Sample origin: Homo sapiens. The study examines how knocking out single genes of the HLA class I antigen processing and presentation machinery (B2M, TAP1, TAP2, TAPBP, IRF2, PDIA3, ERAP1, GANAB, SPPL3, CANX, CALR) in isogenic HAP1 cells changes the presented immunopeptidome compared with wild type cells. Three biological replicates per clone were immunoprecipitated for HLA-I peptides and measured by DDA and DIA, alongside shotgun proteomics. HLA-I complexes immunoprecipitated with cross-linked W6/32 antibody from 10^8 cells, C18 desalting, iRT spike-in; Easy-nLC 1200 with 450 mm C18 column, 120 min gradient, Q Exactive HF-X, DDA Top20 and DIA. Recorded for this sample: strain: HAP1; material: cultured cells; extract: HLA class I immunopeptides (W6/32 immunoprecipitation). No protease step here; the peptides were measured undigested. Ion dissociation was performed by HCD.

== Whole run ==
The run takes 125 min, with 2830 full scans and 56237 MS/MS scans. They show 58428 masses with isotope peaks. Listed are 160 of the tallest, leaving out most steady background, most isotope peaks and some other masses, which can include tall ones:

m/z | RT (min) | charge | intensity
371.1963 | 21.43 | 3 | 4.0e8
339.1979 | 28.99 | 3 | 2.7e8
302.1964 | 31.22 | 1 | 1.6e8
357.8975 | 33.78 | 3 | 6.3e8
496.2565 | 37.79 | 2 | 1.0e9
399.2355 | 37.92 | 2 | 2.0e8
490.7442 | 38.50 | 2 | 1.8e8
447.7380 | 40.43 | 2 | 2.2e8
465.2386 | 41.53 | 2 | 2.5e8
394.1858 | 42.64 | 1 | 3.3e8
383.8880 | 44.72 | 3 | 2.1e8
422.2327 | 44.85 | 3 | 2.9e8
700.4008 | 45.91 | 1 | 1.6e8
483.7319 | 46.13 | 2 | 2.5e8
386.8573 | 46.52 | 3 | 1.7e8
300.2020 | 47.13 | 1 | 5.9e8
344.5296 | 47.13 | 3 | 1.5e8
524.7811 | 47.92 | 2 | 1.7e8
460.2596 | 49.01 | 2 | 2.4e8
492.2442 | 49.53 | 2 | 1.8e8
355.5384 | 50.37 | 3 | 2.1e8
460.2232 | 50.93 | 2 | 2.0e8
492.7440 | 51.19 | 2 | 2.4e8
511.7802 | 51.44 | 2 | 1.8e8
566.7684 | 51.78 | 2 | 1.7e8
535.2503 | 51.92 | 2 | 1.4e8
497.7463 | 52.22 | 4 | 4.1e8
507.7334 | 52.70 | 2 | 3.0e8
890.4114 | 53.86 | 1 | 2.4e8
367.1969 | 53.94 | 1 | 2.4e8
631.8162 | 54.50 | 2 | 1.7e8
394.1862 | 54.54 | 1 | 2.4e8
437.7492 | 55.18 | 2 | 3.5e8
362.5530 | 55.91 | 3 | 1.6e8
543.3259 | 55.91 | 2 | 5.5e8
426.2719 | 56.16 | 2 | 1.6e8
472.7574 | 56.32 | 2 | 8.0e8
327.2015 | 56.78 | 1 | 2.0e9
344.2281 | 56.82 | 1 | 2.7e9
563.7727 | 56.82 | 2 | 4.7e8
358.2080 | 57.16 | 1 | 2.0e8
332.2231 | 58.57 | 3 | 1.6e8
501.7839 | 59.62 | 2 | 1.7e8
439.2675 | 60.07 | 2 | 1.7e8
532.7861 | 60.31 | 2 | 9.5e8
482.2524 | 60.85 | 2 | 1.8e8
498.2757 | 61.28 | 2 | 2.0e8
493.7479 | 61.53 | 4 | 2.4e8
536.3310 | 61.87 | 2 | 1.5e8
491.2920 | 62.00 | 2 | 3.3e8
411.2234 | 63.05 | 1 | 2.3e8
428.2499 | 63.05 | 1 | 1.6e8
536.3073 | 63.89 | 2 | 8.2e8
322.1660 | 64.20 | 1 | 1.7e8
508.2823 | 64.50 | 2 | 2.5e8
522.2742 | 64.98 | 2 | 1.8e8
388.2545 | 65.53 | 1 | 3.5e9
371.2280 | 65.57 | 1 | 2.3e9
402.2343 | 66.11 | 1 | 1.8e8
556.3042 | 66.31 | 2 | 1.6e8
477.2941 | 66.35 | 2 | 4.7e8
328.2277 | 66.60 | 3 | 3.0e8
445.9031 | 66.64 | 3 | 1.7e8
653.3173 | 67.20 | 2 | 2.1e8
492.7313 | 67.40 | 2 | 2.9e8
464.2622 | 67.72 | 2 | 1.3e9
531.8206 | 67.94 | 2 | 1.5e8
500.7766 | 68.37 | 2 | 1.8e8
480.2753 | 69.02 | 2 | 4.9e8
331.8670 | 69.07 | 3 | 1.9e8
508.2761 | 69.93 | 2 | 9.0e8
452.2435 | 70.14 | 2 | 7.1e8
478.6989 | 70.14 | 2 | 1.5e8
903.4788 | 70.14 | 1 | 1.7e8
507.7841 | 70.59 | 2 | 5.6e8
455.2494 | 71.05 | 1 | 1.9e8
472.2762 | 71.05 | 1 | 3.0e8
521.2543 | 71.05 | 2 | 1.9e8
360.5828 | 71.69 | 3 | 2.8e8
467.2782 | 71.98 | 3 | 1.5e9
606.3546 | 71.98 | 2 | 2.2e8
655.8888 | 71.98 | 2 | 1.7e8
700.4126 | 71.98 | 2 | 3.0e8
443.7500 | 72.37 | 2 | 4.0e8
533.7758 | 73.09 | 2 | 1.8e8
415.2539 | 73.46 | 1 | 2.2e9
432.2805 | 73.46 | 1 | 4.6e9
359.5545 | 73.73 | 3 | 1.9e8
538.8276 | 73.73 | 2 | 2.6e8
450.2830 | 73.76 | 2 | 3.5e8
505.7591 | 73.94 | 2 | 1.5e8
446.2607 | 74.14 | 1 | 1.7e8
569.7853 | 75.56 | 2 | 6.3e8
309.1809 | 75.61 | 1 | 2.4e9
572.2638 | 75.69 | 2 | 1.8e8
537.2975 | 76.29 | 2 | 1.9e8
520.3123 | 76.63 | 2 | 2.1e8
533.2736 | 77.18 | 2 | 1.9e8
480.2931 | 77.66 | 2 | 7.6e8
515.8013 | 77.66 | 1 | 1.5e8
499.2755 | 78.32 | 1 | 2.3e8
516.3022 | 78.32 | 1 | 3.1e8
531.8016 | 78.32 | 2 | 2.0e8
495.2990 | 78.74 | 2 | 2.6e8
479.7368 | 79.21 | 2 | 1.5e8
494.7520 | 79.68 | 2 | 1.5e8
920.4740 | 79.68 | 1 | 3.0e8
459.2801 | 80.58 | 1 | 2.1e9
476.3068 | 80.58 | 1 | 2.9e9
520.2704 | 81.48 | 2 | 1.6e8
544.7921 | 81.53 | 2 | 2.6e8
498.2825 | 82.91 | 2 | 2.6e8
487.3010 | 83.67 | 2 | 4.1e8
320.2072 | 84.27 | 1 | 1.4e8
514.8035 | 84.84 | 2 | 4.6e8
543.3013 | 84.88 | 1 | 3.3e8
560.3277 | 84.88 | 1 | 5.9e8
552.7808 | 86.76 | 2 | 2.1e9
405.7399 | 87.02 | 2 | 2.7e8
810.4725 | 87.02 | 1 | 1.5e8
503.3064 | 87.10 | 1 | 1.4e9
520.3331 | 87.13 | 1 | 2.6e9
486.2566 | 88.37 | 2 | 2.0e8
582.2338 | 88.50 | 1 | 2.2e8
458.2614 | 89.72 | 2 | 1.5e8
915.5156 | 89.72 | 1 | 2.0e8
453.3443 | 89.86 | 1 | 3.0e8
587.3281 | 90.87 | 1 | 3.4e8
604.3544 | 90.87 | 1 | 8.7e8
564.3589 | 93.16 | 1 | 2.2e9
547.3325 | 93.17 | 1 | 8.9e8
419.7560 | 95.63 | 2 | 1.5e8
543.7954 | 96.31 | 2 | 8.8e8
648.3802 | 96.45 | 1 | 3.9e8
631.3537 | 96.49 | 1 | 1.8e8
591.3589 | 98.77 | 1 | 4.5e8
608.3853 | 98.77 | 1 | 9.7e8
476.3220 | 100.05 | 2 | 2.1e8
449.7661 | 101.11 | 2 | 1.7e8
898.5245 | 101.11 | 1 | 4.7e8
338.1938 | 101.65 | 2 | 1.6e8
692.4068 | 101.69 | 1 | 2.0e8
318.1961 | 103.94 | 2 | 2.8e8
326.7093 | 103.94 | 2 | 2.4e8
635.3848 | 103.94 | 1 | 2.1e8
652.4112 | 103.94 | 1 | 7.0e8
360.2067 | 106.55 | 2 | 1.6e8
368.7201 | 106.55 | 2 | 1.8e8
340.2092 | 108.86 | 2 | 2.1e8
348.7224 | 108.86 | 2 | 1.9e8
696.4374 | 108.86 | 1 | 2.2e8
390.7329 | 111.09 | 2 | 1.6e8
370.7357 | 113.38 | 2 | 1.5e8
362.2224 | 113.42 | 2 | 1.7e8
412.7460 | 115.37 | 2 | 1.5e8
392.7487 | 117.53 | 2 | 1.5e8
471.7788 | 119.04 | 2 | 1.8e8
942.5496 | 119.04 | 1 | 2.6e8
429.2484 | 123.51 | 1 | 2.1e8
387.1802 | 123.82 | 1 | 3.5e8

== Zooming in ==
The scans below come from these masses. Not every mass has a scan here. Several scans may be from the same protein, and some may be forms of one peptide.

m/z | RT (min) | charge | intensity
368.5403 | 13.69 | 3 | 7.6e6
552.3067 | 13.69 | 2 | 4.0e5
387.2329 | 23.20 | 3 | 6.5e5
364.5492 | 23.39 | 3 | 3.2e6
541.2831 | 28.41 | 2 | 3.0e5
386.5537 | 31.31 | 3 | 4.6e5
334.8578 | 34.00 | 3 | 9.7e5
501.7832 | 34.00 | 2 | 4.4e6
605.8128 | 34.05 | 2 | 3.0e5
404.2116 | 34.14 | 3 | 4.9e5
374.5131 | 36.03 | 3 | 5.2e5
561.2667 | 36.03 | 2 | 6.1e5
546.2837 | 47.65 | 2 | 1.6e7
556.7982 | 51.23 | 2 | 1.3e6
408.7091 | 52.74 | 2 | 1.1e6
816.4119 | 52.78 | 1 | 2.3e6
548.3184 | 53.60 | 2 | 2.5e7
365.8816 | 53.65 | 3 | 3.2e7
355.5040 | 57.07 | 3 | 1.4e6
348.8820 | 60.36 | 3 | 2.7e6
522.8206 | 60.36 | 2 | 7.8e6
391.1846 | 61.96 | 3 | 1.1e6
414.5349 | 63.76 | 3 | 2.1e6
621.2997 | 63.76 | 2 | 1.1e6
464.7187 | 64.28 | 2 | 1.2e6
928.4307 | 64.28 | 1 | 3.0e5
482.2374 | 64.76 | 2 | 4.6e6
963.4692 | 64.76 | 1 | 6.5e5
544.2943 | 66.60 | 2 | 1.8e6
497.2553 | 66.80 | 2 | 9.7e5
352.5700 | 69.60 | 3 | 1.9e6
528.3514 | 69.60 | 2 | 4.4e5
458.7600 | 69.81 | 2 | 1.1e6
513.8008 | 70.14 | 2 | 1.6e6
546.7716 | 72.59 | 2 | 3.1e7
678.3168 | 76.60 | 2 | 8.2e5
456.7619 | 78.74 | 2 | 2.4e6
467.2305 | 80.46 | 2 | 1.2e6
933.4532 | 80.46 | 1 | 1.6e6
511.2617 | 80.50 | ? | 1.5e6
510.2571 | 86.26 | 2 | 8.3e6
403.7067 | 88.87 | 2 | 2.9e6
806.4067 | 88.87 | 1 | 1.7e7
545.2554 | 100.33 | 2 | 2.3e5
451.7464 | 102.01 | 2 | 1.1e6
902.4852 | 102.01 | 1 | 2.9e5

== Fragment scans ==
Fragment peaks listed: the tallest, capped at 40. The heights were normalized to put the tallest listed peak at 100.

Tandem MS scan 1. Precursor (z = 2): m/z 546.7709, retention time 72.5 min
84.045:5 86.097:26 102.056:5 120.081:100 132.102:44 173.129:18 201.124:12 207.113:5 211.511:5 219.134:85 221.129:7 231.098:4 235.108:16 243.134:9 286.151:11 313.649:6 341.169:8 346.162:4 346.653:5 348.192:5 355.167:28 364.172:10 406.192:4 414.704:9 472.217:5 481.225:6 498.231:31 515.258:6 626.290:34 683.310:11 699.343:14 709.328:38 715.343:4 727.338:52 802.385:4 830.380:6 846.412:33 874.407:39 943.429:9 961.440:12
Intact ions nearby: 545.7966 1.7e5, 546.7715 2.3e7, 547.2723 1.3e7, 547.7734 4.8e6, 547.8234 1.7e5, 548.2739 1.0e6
Matches:
1. REPDQTFSL (prob. 99%)
Peak annotations: {"Imm-E-H2O": 84.045, "Imm-L/I": 86.097, "Imm-E": 102.056, "Imm-F": 120.081, "y1": 132.102, "y2-H2O": 201.124, "internal FS-CO": 207.113, "y2": 219.134, "internal FS": 235.108, "b2": 286.151, "b5++": 313.649, "y3-H2O": 348.192, "b6-H2O++": 355.167, "b6++": 364.172, "b8-H2O++": 472.217, "b8++": 481.225, "b4": 498.231, "b5": 626.290, "a6": 699.343, "b6-H2O": 709.328, "b6": 727.338, "a7": 846.412, "b7": 874.407, "b8-H2O": 943.429, "b8": 961.440}

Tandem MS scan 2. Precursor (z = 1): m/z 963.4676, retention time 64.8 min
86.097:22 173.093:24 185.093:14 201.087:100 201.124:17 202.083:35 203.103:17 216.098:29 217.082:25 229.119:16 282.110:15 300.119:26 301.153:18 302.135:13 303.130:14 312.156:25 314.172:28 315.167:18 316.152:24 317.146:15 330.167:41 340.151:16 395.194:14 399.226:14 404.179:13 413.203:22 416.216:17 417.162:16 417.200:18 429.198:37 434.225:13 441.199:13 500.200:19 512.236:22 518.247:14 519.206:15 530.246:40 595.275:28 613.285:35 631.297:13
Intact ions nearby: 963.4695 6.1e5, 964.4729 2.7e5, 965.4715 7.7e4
Matches:
1. AELDTTNSL (prob. 99%)
Peak annotations: {"Imm-L/I": 86.097, "a2": 173.093, "internal TT-H2O": 185.093, "b2": 201.087, "y2-H2O": 201.124, "internal NS": 202.083, "internal TT": 203.103, "internal TN": 216.098, "internal DT": 217.082, "internal LD": 229.119, "internal TNS": 303.130, "internal LDT-H2O": 312.156, "b3": 314.172, "y3-H2O": 315.167, "internal TTN": 317.146, "internal LDT": 330.167, "internal TTNS": 404.179, "y4-H2O": 416.216, "y4-NH3": 417.200, "b4": 429.198, "y4": 434.225, "b5-H2O": 512.236, "y5-NH3": 518.247, "b5": 530.246, "b6-H2O": 613.285, "b6": 631.297}

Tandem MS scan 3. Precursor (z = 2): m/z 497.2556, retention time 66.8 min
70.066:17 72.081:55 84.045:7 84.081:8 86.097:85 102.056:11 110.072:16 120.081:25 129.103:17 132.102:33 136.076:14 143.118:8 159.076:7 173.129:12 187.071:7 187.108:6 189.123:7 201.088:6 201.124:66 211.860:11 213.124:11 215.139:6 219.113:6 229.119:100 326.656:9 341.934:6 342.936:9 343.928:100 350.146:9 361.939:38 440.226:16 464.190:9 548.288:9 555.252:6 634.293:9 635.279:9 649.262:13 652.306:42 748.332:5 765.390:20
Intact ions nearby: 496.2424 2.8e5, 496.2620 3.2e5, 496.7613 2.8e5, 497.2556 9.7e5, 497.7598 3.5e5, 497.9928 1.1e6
Matches:
1. VELPDHNGL (prob. 99%)
Peak annotations: {"Imm-P": 70.066, "Imm-V": 72.081, "Imm-E-H2O": 84.045, "Imm-L/I": 86.097, "Imm-E": 102.056, "Imm-H": 110.072, "y1": 132.102, "y2": 189.123, "a2": 201.124, "b2": 229.119, "y6++": 326.656, "internal PDH": 350.146, "y4": 440.226, "internal PDHN": 464.190, "y5": 555.252, "y6-H2O": 634.293, "y6-NH3": 635.279, "y6": 652.306, "y7": 765.390}

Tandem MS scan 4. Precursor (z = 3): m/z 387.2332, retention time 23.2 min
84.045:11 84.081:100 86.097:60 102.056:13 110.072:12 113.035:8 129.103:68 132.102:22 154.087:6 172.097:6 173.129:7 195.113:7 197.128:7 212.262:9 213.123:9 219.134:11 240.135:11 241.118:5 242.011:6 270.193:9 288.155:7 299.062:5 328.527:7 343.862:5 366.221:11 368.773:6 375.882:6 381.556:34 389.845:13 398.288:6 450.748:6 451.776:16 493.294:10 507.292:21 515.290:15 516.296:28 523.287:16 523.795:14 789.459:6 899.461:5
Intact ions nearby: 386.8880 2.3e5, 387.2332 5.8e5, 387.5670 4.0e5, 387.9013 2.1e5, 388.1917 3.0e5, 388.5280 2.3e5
Matches:
1. KESALRKQSL (prob. 90%)
Peak annotations: {"Imm-E-H2O": 84.045, "Imm-K-NH3": 84.081, "Imm-L/I": 86.097, "Imm-E": 102.056, "y1": 132.102, "y2": 219.134, "b2-H2O": 240.135, "b2-NH3": 241.118, "p-NH3+++": 381.556, "internal LRK": 398.288, "y8++": 451.776, "y9-H2O++": 507.292, "y9++": 516.296}

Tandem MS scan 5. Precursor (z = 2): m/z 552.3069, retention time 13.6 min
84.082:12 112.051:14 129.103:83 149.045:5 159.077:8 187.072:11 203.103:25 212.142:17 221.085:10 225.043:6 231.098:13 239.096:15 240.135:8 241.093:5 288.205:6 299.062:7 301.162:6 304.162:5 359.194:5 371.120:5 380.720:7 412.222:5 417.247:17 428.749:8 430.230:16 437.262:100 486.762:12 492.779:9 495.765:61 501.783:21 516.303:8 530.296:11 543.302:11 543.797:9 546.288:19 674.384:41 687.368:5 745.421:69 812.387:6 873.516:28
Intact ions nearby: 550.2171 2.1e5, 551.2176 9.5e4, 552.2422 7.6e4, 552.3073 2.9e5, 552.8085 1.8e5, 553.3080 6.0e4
Matches:
1. TEKAKEERL (prob. 99%)
Peak annotations: {"Imm-K-NH3": 84.082, "a2": 203.103, "b2": 231.098, "y2": 288.205, "b3": 359.194, "b4-H2O": 412.222, "y3": 417.247, "y7-NH3++": 428.749, "b4": 430.230, "y7++": 437.262, "b8++": 486.762, "y8-H2O++": 492.779, "y8++": 501.783, "p-H2O++": 543.302, "p-NH3++": 543.797, "y4": 546.288, "y5": 674.384, "b6": 687.368, "y6": 745.421, "y7": 873.516}

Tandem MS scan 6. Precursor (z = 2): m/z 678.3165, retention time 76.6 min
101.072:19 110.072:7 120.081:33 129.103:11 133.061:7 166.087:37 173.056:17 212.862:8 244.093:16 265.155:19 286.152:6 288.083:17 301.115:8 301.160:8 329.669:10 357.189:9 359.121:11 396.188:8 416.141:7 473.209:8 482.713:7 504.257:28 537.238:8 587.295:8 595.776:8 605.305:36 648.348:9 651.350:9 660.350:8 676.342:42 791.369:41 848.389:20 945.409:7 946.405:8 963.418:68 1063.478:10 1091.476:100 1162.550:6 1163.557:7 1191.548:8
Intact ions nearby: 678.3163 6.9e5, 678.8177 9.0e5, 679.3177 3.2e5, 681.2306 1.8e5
Matches:
1. REAFTADGDQVF (prob. 99%)
Peak annotations: {"Imm-Q": 101.072, "Imm-F": 120.081, "y1": 166.087, "internal DG": 173.056, "internal DQ": 244.093, "y2": 265.155, "b2": 286.152, "internal DGD": 288.083, "internal GDQ": 301.115, "b6-H2O++": 329.669, "b3": 357.189, "internal ADGD": 359.121, "b7++": 396.188, "internal DGDQ": 416.141, "b9-H2O++": 473.209, "b4": 504.257, "b10-H2O++": 537.238, "b5-H2O": 587.295, "b11++": 595.776, "b5": 605.305, "a6": 648.348, "b6": 676.342, "b7": 791.369, "b8": 848.389, "b9-H2O": 945.409, "b9-H2O 13C": 946.405, "b9": 963.418, "a10": 1063.478, "b10": 1091.476}

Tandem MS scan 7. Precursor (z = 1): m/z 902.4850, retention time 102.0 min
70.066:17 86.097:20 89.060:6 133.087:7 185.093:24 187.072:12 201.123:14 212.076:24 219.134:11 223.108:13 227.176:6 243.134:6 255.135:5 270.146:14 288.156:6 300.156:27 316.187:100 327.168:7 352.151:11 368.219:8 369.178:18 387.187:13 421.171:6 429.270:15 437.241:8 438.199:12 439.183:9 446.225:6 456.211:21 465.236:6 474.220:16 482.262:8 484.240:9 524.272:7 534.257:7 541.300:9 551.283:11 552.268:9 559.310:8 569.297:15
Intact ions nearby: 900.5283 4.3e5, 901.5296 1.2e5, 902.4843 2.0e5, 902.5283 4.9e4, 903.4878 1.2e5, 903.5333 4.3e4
Matches:
1. GELSSLPSL (prob. 99%)
Peak annotations: {"Imm-P": 70.066, "Imm-L/I": 86.097, "internal PS": 185.093, "b2": 187.072, "y2-H2O": 201.123, "y2": 219.134, "internal EL": 243.134, "internal LSS-H2O": 270.146, "internal LSS": 288.156, "b3": 300.156, "y3": 316.187, "b4-H2O": 369.178, "b4": 387.187, "y4": 429.270, "a5": 446.225, "b5-H2O": 456.211, "b5": 474.220, "b6-H2O": 569.297}

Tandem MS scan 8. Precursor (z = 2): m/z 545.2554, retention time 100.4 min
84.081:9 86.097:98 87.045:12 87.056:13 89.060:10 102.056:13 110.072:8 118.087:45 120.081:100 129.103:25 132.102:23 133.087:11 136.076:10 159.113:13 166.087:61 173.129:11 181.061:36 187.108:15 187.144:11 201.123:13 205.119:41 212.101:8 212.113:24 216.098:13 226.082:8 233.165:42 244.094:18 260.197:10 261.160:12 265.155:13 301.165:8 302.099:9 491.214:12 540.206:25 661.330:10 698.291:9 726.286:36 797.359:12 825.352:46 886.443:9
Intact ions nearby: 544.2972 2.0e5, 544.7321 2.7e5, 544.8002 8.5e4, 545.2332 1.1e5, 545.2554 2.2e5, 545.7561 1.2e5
Matches:
1. SEDHAWVVF (prob. 99%)
Peak annotations: {"Imm-E": 102.056, "Imm-H": 110.072, "Imm-F": 120.081, "y1": 166.087, "b4-H2O++": 226.082, "y2": 265.155, "b5": 540.206, "a6": 698.291, "b6": 726.286, "a7": 797.359, "b7": 825.352}

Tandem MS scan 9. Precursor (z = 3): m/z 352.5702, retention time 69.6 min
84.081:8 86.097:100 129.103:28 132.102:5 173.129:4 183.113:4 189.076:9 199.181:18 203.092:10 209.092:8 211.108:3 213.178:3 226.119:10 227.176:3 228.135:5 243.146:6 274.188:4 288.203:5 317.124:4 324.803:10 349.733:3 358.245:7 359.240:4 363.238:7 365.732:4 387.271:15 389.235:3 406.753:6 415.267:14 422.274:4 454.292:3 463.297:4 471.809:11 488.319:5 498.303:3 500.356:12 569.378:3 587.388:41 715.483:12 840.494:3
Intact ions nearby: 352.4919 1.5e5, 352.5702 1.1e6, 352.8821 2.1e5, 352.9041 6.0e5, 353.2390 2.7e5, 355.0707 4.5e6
Matches:
1. LLNKSIIRV (prob. 99%)
Peak annotations: {"Imm-K-NH3": 84.081, "Imm-L/I": 86.097, "a2": 199.181, "b2": 227.176, "internal LN": 228.135, "internal NK": 243.146, "y2": 274.188, "y6-NH3++": 349.733, "y6++": 358.245, "y3": 387.271, "y7-NH3++": 406.753, "y7++": 415.267, "y8-NH3++": 463.297, "y8++": 471.809, "y4": 500.356, "y5-H2O": 569.378, "y5": 587.388, "y6": 715.483}

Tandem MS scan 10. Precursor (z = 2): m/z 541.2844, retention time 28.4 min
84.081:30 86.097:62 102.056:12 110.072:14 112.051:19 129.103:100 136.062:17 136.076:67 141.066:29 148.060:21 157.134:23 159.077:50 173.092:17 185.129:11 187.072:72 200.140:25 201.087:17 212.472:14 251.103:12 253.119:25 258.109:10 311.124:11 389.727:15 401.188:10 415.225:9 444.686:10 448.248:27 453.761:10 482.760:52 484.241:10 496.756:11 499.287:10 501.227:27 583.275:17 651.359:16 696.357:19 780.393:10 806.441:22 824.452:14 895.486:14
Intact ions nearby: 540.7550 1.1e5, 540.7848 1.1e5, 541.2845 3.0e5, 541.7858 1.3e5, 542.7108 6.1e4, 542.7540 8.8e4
Matches:
1. GEAKIKSDYA (prob. 90%)
Peak annotations: {"Imm-K-NH3": 84.081, "Imm-L/I": 86.097, "Imm-E": 102.056, "Imm-Y": 136.076, "a2": 159.077, "internal EA-CO": 173.092, "b2": 187.072, "internal AK": 200.140, "internal EA": 201.087, "y2": 253.119, "b3": 258.109, "b8++": 415.225, "y8++": 448.248, "b9++": 496.756, "b5": 499.287, "y5": 583.275, "y6": 696.357, "y7-H2O": 806.441, "y7": 824.452, "y8": 895.486}

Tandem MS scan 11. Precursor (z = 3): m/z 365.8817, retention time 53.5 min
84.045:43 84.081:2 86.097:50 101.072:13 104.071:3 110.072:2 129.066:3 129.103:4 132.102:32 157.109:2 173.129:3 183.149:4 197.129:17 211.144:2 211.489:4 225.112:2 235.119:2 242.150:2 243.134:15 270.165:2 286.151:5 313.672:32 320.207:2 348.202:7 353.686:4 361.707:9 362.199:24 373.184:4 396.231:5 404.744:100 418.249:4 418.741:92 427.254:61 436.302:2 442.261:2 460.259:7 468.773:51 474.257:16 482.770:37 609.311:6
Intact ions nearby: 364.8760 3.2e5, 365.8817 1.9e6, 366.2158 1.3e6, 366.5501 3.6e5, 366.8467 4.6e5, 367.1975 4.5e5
Matches:
1. RESPRPLQL (prob. 99%)
Peak annotations: {"Imm-E-H2O": 84.045, "Imm-L/I": 86.097, "Imm-Q": 101.072, "y1": 132.102, "internal PL-CO": 183.149, "internal PL": 211.144, "y2-H2O": 242.150, "y2-NH3": 243.134, "b2": 286.151, "b5++": 313.672, "b6-NH3++": 353.686, "b6++": 362.199, "b3": 373.184, "b7++": 418.741, "b8-NH3++": 474.257, "b8++": 482.770, "b5-NH3": 609.311}

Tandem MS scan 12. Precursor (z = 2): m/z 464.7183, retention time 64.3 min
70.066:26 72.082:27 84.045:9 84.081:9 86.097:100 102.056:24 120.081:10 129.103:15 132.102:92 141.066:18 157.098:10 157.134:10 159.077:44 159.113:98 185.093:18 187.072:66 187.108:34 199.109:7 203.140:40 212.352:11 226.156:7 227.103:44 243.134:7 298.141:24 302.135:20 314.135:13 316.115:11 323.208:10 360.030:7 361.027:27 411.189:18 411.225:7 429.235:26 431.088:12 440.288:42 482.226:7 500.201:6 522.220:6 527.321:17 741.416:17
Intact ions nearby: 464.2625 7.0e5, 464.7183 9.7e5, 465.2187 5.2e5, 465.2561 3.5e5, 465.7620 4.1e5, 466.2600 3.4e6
Matches:
1. GEEPSPEAL (prob. 99%)
Peak annotations: {"Imm-P": 70.066, "Imm-E-H2O": 84.045, "Imm-L/I": 86.097, "Imm-E": 102.056, "y1": 132.102, "internal PS-CO": 157.098, "a2": 159.077, "internal PS": 185.093, "b2": 187.072, "internal EP-CO": 199.109, "y2": 203.140, "internal EP": 227.103, "internal PEA": 298.141, "internal EPS": 314.135, "b3": 316.115, "internal EPSP": 411.189, "y4-H2O": 411.225, "y4": 429.235, "internal PSPEA": 482.226, "b5": 500.201}

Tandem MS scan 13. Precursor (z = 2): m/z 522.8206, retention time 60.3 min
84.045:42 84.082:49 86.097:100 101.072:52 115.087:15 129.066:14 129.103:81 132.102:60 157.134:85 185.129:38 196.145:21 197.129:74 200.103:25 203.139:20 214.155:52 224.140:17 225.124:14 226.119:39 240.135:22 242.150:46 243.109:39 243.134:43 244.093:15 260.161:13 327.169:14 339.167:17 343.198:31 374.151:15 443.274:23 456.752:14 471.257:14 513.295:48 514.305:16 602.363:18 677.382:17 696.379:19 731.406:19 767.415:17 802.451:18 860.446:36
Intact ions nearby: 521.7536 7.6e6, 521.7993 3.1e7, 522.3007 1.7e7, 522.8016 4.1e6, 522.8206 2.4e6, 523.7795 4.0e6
Matches:
1. KELEKTLAL (prob. 90%)
Peak annotations: {"Imm-E-H2O": 84.045, "Imm-K-NH3": 84.082, "Imm-L/I": 86.097, "y1": 132.102, "y2-H2O": 185.129, "y2": 203.139, "b2-H2O": 240.135, "p-NH3++": 514.305}

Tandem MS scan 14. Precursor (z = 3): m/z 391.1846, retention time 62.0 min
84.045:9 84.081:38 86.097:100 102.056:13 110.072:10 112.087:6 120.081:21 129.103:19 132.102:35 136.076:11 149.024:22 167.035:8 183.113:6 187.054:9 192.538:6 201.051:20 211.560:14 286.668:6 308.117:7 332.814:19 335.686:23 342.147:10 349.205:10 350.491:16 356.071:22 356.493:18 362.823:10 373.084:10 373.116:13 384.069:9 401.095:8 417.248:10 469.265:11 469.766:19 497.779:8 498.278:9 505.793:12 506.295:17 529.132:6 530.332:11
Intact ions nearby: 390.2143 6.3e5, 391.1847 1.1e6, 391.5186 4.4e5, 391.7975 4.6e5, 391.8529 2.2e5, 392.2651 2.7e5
Matches: unassigned

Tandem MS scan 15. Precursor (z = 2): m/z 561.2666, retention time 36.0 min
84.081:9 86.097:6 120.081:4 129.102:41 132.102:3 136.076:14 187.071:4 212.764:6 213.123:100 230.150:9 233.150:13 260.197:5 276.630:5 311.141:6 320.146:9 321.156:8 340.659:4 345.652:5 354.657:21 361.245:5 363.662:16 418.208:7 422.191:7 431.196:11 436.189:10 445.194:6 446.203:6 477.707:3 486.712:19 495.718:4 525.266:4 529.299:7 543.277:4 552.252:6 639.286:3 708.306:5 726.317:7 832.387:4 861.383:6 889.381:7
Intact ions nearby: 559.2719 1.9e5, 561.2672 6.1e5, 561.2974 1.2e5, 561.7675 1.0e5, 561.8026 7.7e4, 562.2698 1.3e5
Matches:
1. REEHSSYTL (prob. 99%)
Peak annotations: {"Imm-L/I": 86.097, "y1": 132.102, "Imm-Y": 136.076, "y2": 233.150, "b4++": 276.630, "b5-H2O++": 311.141, "b5++": 320.146, "b6-H2O++": 354.657, "b6++": 363.662, "b7-H2O++": 436.189, "b7++": 445.194, "b8-H2O++": 486.712, "b8++": 495.718, "b4": 552.252, "b5": 639.286, "b6-H2O": 708.306, "b6": 726.317, "a7": 861.383, "b7": 889.381}

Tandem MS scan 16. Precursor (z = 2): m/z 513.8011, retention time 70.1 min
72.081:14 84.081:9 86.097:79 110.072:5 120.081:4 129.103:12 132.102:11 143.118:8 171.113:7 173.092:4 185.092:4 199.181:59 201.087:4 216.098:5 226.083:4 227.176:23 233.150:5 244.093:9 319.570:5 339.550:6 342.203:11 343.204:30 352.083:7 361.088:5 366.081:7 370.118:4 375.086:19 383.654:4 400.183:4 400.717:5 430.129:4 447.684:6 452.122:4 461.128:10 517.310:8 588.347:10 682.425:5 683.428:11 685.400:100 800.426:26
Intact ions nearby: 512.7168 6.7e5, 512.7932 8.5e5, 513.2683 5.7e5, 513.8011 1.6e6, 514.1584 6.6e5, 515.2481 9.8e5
Matches:
1. LLDPAQRTL (prob. 99%)
Peak annotations: {"Imm-L/I": 86.097, "y1": 132.102, "a2": 199.181, "b2": 227.176, "y2": 233.150, "b3": 342.203, "y6++": 343.204, "y7++": 400.717, "y4": 517.310, "y5": 588.347, "y6": 685.400, "y7": 800.426}

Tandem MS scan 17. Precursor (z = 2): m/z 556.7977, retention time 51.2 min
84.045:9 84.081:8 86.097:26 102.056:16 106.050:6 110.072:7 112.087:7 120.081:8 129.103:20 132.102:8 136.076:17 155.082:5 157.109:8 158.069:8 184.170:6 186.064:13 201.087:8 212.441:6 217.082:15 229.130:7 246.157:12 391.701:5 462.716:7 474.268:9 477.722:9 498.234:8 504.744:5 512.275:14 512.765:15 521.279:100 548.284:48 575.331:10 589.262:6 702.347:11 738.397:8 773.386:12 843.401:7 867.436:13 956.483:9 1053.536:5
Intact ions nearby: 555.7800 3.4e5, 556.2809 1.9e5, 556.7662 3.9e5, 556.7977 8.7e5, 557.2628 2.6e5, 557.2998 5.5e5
Matches:
1. RLASFYERA (prob. 99%)
Peak annotations: {"Imm-E-H2O": 84.045, "Imm-L/I": 86.097, "Imm-E": 102.056, "Imm-R-NH3": 112.087, "Imm-F": 120.081, "Imm-Y": 136.076, "y2-NH3": 229.130, "y2": 246.157, "b8++": 512.275, "p-NH3++": 548.284, "b5": 575.331, "b6": 738.397, "y7": 843.401, "b7": 867.436, "y8": 956.483}

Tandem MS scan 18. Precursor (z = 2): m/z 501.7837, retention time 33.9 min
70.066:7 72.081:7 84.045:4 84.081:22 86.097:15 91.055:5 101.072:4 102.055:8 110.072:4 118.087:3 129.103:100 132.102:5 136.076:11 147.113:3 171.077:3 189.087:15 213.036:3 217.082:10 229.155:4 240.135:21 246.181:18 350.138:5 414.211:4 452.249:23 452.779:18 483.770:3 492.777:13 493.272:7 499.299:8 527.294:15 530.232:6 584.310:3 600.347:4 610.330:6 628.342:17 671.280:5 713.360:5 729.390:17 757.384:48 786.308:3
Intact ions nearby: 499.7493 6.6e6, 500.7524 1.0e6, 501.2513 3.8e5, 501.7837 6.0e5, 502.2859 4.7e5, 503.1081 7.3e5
Matches:
1. REAGITEKV (prob. 99%)
Peak annotations: {"Imm-V": 72.081, "Imm-E-H2O": 84.045, "Imm-K-NH3": 84.081, "Imm-L/I": 86.097, "Imm-E": 102.055, "y1": 118.087, "y2-NH3": 229.155, "y2": 246.181, "b4": 414.211, "p-H2O++": 492.777, "p-NH3++": 493.272, "a5": 499.299, "b5": 527.294, "a6": 600.347, "b6-H2O": 610.330, "b6": 628.342, "a7": 729.390, "b7": 757.384}

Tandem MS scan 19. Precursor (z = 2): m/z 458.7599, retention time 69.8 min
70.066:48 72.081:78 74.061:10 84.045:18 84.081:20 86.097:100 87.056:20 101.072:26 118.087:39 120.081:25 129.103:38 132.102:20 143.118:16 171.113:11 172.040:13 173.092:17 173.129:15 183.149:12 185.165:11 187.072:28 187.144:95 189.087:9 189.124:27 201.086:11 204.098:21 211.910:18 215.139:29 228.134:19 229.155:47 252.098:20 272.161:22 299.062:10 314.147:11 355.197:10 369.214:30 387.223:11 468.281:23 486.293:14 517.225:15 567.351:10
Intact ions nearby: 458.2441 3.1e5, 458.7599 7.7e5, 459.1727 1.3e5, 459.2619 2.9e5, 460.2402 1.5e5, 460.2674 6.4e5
Matches:
1. TLTAVVQNA (prob. 98%)
Peak annotations: {"Imm-V": 72.081, "a1": 74.061, "Imm-Q-NH3": 84.045, "Imm-L/I": 86.097, "Imm-N": 87.056, "Imm-Q": 101.072, "internal AV-CO": 143.118, "internal AV": 171.113, "internal TA": 173.092, "y2-NH3": 187.072, "a2": 187.144, "y2": 204.098, "b2": 215.139, "internal VQ": 228.134, "internal TAV": 272.161, "y3-H2O": 314.147, "b4-H2O": 369.214, "b4": 387.223, "b5-H2O": 468.281, "b5": 486.293, "b6-H2O": 567.351}

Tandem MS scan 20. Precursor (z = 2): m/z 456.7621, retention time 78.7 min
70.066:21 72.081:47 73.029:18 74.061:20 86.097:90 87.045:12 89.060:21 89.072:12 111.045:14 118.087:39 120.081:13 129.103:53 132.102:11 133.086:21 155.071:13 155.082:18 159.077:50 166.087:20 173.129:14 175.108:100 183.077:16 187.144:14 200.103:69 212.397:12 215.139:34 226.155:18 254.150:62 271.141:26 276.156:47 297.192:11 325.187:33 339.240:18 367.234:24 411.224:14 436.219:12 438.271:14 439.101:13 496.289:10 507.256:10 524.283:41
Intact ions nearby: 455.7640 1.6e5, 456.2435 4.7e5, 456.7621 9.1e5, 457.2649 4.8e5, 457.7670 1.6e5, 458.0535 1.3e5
Matches:
1. AQAPGVITGV (prob. 99%)
Peak annotations: {"Imm-P": 70.066, "Imm-V": 72.081, "Imm-T": 74.061, "Imm-L/I": 86.097, "y1": 118.087, "internal PG": 155.082, "internal TG": 159.077, "y2": 175.108, "b2-NH3": 183.077, "internal IT-CO": 187.144, "b2": 200.103, "internal IT": 215.139, "internal PGV": 254.150, "b3": 271.141, "y3": 276.156, "internal APGV": 325.187, "internal PGVI": 367.234, "a6": 496.289, "b6-NH3": 507.256, "b6": 524.283}

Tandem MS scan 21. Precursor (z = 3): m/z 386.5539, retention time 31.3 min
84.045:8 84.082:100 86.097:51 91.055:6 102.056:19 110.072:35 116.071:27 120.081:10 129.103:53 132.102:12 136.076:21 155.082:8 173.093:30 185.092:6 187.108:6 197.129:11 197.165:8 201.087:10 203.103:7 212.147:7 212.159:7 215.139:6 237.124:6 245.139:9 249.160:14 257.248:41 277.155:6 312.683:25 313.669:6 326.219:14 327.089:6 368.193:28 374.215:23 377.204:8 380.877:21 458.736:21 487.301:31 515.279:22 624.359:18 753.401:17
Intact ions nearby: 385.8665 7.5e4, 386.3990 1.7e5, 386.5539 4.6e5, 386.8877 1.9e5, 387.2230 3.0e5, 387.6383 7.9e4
Matches:
1. KLYEHLQRA (prob. 99%)
Peak annotations: {"Imm-E-H2O": 84.045, "Imm-K-NH3": 84.082, "Imm-L/I": 86.097, "Imm-E": 102.056, "Imm-H": 110.072, "Imm-Y": 136.076, "internal LY-CO": 249.160, "internal LY": 277.155, "y5++": 312.683, "y3": 374.215, "y6++": 377.204, "p-NH3+++": 380.877, "y7++": 458.736, "y4": 487.301, "y8++": 515.279, "y5": 624.359, "y6": 753.401}

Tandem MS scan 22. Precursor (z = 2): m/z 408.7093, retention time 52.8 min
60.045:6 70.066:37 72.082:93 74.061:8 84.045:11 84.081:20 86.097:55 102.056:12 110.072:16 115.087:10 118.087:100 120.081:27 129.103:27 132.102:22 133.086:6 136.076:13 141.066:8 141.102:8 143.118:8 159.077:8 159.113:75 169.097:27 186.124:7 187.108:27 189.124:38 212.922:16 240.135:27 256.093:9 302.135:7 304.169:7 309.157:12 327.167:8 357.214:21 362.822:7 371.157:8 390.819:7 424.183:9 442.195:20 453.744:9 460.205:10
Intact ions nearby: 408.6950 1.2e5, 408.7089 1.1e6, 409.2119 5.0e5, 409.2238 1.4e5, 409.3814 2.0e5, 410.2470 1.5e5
Matches:
1. SVDSAPAAV (prob. 99%)
Peak annotations: {"a1": 60.045, "Imm-P": 70.066, "Imm-V": 72.082, "y1": 118.087, "internal SA-H2O": 141.066, "internal SA": 159.077, "a2": 159.113, "b2-H2O": 169.097, "b2": 187.108, "y2": 189.124, "internal APA": 240.135, "b3": 302.135, "internal SAPA": 327.167, "y4": 357.214, "b4-H2O": 371.157, "b5-H2O": 442.195, "b5": 460.205}

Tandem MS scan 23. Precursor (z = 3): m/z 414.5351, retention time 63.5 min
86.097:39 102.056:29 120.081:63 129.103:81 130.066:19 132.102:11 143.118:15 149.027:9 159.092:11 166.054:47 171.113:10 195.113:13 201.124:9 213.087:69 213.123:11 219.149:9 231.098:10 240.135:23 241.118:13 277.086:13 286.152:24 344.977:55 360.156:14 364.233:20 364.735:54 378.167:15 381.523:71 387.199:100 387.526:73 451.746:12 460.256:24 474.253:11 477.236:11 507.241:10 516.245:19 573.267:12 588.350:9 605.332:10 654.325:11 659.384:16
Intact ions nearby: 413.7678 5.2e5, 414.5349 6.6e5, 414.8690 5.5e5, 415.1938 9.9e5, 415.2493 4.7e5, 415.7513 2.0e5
Matches:
1. KEWEKVFEM[Oxidation] (prob. 90%)
Peak annotations: {"Imm-E": 102.056, "Imm-F": 120.081, "Imm-W": 159.092, "y1": 166.054, "y2-CH4SO": 231.098, "b2-H2O": 240.135, "b2-NH3": 241.118, "y2-H2O": 277.086, "y3-CH4SO": 378.167, "b7++": 474.253, "y4-CH4SO": 477.236, "b4": 573.267, "y5-CH4SO": 605.332}

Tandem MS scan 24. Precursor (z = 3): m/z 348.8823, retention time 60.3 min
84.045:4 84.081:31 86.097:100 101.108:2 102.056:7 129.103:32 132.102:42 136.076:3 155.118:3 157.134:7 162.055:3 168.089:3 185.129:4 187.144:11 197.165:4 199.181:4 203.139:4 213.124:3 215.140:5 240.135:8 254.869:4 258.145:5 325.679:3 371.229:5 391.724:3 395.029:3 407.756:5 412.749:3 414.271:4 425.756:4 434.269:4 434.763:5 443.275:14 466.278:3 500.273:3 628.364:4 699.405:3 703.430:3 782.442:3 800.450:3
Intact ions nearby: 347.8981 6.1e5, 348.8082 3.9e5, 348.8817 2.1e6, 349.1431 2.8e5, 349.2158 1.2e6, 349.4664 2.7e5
Matches:
1. KELEKTLAL (prob. 99%)
Peak annotations: {"Imm-E-H2O": 84.045, "Imm-K-NH3": 84.081, "Imm-L/I": 86.097, "a1": 101.108, "Imm-E": 102.056, "y1": 132.102, "y2-H2O": 185.129, "internal TL-CO": 187.144, "y2": 203.139, "internal TL": 215.140, "b2-H2O": 240.135, "b2": 258.145, "b3": 371.229, "b7-H2O++": 412.749, "internal KTLA": 414.271, "b4": 500.273, "b5": 628.364}

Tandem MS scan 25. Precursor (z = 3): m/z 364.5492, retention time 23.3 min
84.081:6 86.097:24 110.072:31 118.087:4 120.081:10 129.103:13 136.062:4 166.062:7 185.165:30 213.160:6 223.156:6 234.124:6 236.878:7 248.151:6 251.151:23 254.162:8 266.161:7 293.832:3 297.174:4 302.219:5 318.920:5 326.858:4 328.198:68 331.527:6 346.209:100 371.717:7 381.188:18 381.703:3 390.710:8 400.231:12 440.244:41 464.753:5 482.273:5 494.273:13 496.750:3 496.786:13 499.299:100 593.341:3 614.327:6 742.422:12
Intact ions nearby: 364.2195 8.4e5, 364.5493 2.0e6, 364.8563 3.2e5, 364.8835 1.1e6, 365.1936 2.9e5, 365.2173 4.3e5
Matches:
1. VLHKDPRQV (prob. 99%)
Peak annotations: {"Imm-K-NH3": 84.081, "Imm-L/I": 86.097, "Imm-H": 110.072, "y1": 118.087, "a2": 185.165, "b2": 213.160, "internal LH-CO": 223.156, "internal LH": 251.151, "internal PR": 254.162, "internal HK": 266.161, "y7+++": 293.832, "b5++": 297.174, "y8+++": 331.527, "y6++": 371.717, "internal HKD": 381.188, "y7++": 440.244, "y4-NH3": 482.273, "internal LHKD": 494.273, "y8++": 496.786, "y4": 499.299, "b5": 593.341, "y5": 614.327, "y6": 742.422}

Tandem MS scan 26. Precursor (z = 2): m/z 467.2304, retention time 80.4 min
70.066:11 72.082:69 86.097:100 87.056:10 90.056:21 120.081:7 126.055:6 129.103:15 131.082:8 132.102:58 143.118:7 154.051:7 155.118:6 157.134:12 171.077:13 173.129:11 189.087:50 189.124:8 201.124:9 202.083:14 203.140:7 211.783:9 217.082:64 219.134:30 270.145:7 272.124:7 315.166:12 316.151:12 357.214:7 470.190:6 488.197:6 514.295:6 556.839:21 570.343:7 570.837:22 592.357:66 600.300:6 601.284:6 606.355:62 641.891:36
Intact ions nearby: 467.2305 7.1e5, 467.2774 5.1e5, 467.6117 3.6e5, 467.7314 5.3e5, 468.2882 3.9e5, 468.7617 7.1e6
Matches:
1. SEVDGLNSL (prob. 99%)
Peak annotations: {"Imm-V": 72.082, "Imm-L/I": 86.097, "Imm-N": 87.056, "y1": 132.102, "a2": 189.087, "y2-H2O": 201.124, "internal NS": 202.083, "b2": 217.082, "y2": 219.134, "internal VDG": 272.124, "y3-H2O": 315.166, "b3": 316.151, "b5-H2O": 470.190, "b5": 488.197, "y6-H2O": 600.300, "b6": 601.284}

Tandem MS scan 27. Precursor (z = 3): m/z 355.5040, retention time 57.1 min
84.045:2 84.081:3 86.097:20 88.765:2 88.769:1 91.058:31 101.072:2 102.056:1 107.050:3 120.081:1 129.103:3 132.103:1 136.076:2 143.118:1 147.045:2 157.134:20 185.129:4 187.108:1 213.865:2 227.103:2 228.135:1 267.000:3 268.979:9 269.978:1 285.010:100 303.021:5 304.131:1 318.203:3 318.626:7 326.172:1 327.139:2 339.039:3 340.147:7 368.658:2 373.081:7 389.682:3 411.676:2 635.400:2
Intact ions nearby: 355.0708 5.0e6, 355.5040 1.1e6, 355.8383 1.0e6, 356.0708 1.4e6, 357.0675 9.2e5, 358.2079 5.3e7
Matches: unknown

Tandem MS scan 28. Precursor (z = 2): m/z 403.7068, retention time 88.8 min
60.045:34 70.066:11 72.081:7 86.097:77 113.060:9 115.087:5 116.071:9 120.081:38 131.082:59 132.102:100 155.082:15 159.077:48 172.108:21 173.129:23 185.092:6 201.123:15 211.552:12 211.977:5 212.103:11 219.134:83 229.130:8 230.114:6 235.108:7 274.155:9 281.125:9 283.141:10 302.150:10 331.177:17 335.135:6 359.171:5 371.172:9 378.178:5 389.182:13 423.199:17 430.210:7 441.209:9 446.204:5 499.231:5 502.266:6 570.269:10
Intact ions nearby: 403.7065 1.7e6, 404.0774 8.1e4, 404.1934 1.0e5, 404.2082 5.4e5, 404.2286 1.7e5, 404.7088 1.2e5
Matches:
1. SAAGPGFSL (prob. 99%)
Peak annotations: {"a1": 60.045, "Imm-P": 70.066, "Imm-L/I": 86.097, "Imm-F": 120.081, "a2": 131.082, "y1": 132.102, "internal GP": 155.082, "b2": 159.077, "y2-H2O": 201.123, "b3-H2O": 212.103, "y2": 219.134, "b3": 230.114, "internal FS": 235.108, "internal AGPG": 283.141, "internal PGF": 302.150, "internal GPGF": 359.171, "internal PGFS": 389.182, "b6-H2O": 423.199, "b6": 441.209, "y5-H2O": 502.266, "b7-H2O": 570.269}

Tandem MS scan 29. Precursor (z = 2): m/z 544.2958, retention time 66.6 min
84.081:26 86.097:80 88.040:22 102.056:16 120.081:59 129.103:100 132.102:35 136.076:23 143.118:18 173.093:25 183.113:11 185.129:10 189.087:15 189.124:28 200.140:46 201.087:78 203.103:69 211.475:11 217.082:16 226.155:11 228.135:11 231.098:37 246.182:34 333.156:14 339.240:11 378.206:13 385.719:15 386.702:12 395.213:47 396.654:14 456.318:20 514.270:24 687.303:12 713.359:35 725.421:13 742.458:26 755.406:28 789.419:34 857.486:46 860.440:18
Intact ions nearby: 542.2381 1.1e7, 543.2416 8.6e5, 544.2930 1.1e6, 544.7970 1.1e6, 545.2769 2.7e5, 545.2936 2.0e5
Matches:
1. TEDGQRIVGL (prob. 90%)
Peak annotations: {"Imm-L/I": 86.097, "Imm-D": 88.040, "Imm-E": 102.056, "y1": 132.102, "y2": 189.124, "a2": 203.103, "b2": 231.098, "b6": 687.303, "y7": 742.458, "y8": 857.486}

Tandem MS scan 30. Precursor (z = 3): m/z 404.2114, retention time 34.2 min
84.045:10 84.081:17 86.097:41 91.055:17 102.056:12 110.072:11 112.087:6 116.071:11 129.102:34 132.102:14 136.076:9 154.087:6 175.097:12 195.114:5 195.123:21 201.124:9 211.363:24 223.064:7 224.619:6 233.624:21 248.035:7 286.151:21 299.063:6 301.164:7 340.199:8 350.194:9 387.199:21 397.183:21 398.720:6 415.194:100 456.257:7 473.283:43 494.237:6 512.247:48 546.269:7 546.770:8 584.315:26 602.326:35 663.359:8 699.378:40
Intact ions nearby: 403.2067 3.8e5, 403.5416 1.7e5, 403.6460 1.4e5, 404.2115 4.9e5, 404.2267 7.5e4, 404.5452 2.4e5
Matches:
1. REEPPEQRGL (prob. 99%)
Peak annotations: {"Imm-E-H2O": 84.045, "Imm-L/I": 86.097, "Imm-E": 102.056, "Imm-R-NH3": 112.087, "y1": 132.102, "internal PP": 195.114, "b2": 286.151, "y6++": 350.194, "a3": 387.199, "b3-H2O": 397.183, "y7++": 398.720, "b3": 415.194, "y4-NH3": 456.257, "y4": 473.283, "b4-H2O": 494.237, "b4": 512.247, "y5-H2O": 584.315, "y5": 602.326, "y6": 699.378}

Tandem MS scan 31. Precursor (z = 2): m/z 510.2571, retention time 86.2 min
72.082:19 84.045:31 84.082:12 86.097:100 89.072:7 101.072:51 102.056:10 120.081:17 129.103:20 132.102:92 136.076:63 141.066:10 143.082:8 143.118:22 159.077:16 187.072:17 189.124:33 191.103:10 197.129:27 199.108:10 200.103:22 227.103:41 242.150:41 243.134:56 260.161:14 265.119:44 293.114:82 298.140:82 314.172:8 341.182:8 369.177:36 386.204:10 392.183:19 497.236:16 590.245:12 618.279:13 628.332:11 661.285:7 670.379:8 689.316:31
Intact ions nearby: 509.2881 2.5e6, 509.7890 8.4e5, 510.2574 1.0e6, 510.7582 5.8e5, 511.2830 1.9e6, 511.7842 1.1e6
Matches:
1. YEVPEAAQL (prob. 99%)
Peak annotations: {"Imm-V": 72.082, "Imm-E-H2O": 84.045, "Imm-L/I": 86.097, "Imm-Q": 101.072, "Imm-E": 102.056, "y1": 132.102, "Imm-Y": 136.076, "internal AA": 143.082, "internal VP": 197.129, "internal PE-CO": 199.108, "internal AQ": 200.103, "internal PE": 227.103, "y2-H2O": 242.150, "y2-NH3": 243.134, "y2": 260.161, "a2": 265.119, "b2": 293.114, "internal PEA": 298.140, "y3-NH3": 314.172, "internal PEAA": 369.177, "b3": 392.183, "internal PEAAQ": 497.236, "b5": 618.279, "y6": 628.332, "b6": 689.316}

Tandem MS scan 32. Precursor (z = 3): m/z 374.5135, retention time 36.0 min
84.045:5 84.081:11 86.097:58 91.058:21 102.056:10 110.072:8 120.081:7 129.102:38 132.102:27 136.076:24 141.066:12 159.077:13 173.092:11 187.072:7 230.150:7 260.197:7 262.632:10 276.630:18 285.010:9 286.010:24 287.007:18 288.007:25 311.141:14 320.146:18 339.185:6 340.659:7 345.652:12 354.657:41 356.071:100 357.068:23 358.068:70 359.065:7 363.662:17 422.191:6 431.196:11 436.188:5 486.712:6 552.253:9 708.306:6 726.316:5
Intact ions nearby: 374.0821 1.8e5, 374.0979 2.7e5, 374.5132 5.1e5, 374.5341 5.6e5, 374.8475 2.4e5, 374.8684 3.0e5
Same neutral mass as scan 15, in a different charge state and at about the same time. Shared peaks include scan 15's b4, b4++, b5++, b6, b6++ and y1.
Matches:
1. REEHSSYTL (prob. 99%)
Peak annotations: {"Imm-E-H2O": 84.045, "Imm-L/I": 86.097, "Imm-E": 102.056, "Imm-H": 110.072, "y1": 132.102, "Imm-Y": 136.076, "b4++": 276.630, "b5-H2O++": 311.141, "b5++": 320.146, "b6-H2O++": 354.657, "b6++": 363.662, "b7-H2O++": 436.188, "b8-H2O++": 486.712, "b4": 552.253, "b6-H2O": 708.306, "b6": 726.316}

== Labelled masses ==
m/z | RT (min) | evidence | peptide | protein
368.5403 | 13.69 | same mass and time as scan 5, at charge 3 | TEKAKEERL | INCENP
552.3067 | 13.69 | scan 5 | TEKAKEERL | INCENP
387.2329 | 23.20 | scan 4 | KESALRKQSL | TACC3
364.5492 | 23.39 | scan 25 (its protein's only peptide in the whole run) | VLHKDPRQV | GAS2L3 (rests on one peptide)
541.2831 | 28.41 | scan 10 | GEAKIKSDYA | ATP6V1A
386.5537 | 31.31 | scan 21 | KLYEHLQRA | CUL9
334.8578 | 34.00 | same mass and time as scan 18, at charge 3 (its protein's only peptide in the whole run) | REAGITEKV | TPI1 (rests on one peptide)
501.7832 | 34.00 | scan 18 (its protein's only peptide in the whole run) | REAGITEKV | TPI1 (rests on one peptide)
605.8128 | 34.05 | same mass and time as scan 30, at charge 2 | REEPPEQRGL | PITHD1
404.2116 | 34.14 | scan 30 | REEPPEQRGL | PITHD1
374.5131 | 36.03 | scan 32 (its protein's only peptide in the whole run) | REEHSSYTL | DSG2 (rests on one peptide)
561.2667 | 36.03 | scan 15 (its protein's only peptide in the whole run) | REEHSSYTL | DSG2 (rests on one peptide)
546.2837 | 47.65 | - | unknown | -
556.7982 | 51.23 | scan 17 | RLASFYERA | ATP6V1A
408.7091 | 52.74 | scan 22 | SVDSAPAAV | RAD51AP1
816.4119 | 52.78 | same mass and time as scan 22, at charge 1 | SVDSAPAAV | RAD51AP1
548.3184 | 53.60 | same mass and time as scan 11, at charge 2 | RESPRPLQL | LARP1
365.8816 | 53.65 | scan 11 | RESPRPLQL | LARP1
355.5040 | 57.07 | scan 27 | unknown | -
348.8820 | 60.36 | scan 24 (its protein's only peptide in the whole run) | KELEKTLAL | LYRM2 (rests on one peptide)
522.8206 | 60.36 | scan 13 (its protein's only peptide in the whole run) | KELEKTLAL | LYRM2 (rests on one peptide)
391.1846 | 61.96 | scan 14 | unknown | -
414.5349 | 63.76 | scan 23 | KEWEKVFEM[Oxidation] | MCM6
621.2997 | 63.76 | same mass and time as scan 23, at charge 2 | KEWEKVFEM[Oxidation] | MCM6
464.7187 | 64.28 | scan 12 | GEEPSPEAL | SIK3
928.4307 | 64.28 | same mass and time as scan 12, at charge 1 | GEEPSPEAL | SIK3
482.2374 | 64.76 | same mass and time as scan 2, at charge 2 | AELDTTNSL | GGA3
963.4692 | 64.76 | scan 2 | AELDTTNSL | GGA3
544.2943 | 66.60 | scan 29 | TEDGQRIVGL | SBNO1
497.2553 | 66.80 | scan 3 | VELPDHNGL | SIK3
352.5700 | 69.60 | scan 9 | LLNKSIIRV | MCM6
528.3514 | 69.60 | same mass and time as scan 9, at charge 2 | LLNKSIIRV | MCM6
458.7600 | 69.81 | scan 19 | TLTAVVQNA | SBNO1
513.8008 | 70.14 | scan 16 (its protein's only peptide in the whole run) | LLDPAQRTL | ZNF558 (or a close relative) (rests on one peptide)
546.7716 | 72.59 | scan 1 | REPDQTFSL | PITHD1
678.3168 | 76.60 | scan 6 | REAFTADGDQVF | SMC6
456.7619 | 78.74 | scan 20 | AQAPGVITGV | PUF60
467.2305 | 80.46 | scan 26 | SEVDGLNSL | MYCBP2
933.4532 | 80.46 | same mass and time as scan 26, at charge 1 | SEVDGLNSL | MYCBP2
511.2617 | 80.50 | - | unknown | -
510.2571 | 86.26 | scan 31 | YEVPEAAQL | PUF60
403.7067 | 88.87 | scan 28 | SAAGPGFSL | CDK11A (or a close relative)
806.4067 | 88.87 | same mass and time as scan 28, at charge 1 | SAAGPGFSL | CDK11A (or a close relative)
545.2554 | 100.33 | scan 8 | SEDHAWVVF | MEN1
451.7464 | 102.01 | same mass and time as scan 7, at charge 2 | GELSSLPSL | FLII
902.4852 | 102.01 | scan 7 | GELSSLPSL | FLII

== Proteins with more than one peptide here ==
- Scans 1 and 30: 2 peptides of PITH domain-containing protein 1 (PITHD1, Q9GZP4). These scans cover residues 18-27 and 121-129 of its 211 residues.
- Scans 3 and 12: 2 peptides of Serine/threonine-protein kinase SIK3 (SIK3, Q9Y2K2). These scans cover residues 451-459 and 1187-1195 of its 1321 residues.
- Scans 9 and 23: 2 peptides of DNA replication licensing factor MCM6 (MCM6, Q14566). These scans cover residues 332-340 and 651-659 of its 821 residues.
- Scans 10 and 17: 2 peptides of V-type proton ATPase catalytic subunit A (ATP6V1A, P38606). These scans cover residues 381-389 and 593-602 of its 617 residues.
- Scans 19 and 29: 2 peptides of Protein strawberry notch homolog 1 (SBNO1, A3KN83). These scans cover residues 1128-1136 and 1339-1348 of its 1393 residues.
- Scans 20 and 31: 2 peptides of Poly(U)-binding-splicing factor PUF60 (PUF60, Q9UHX1). These scans cover residues 177-185 and 374-383 of its 559 residues.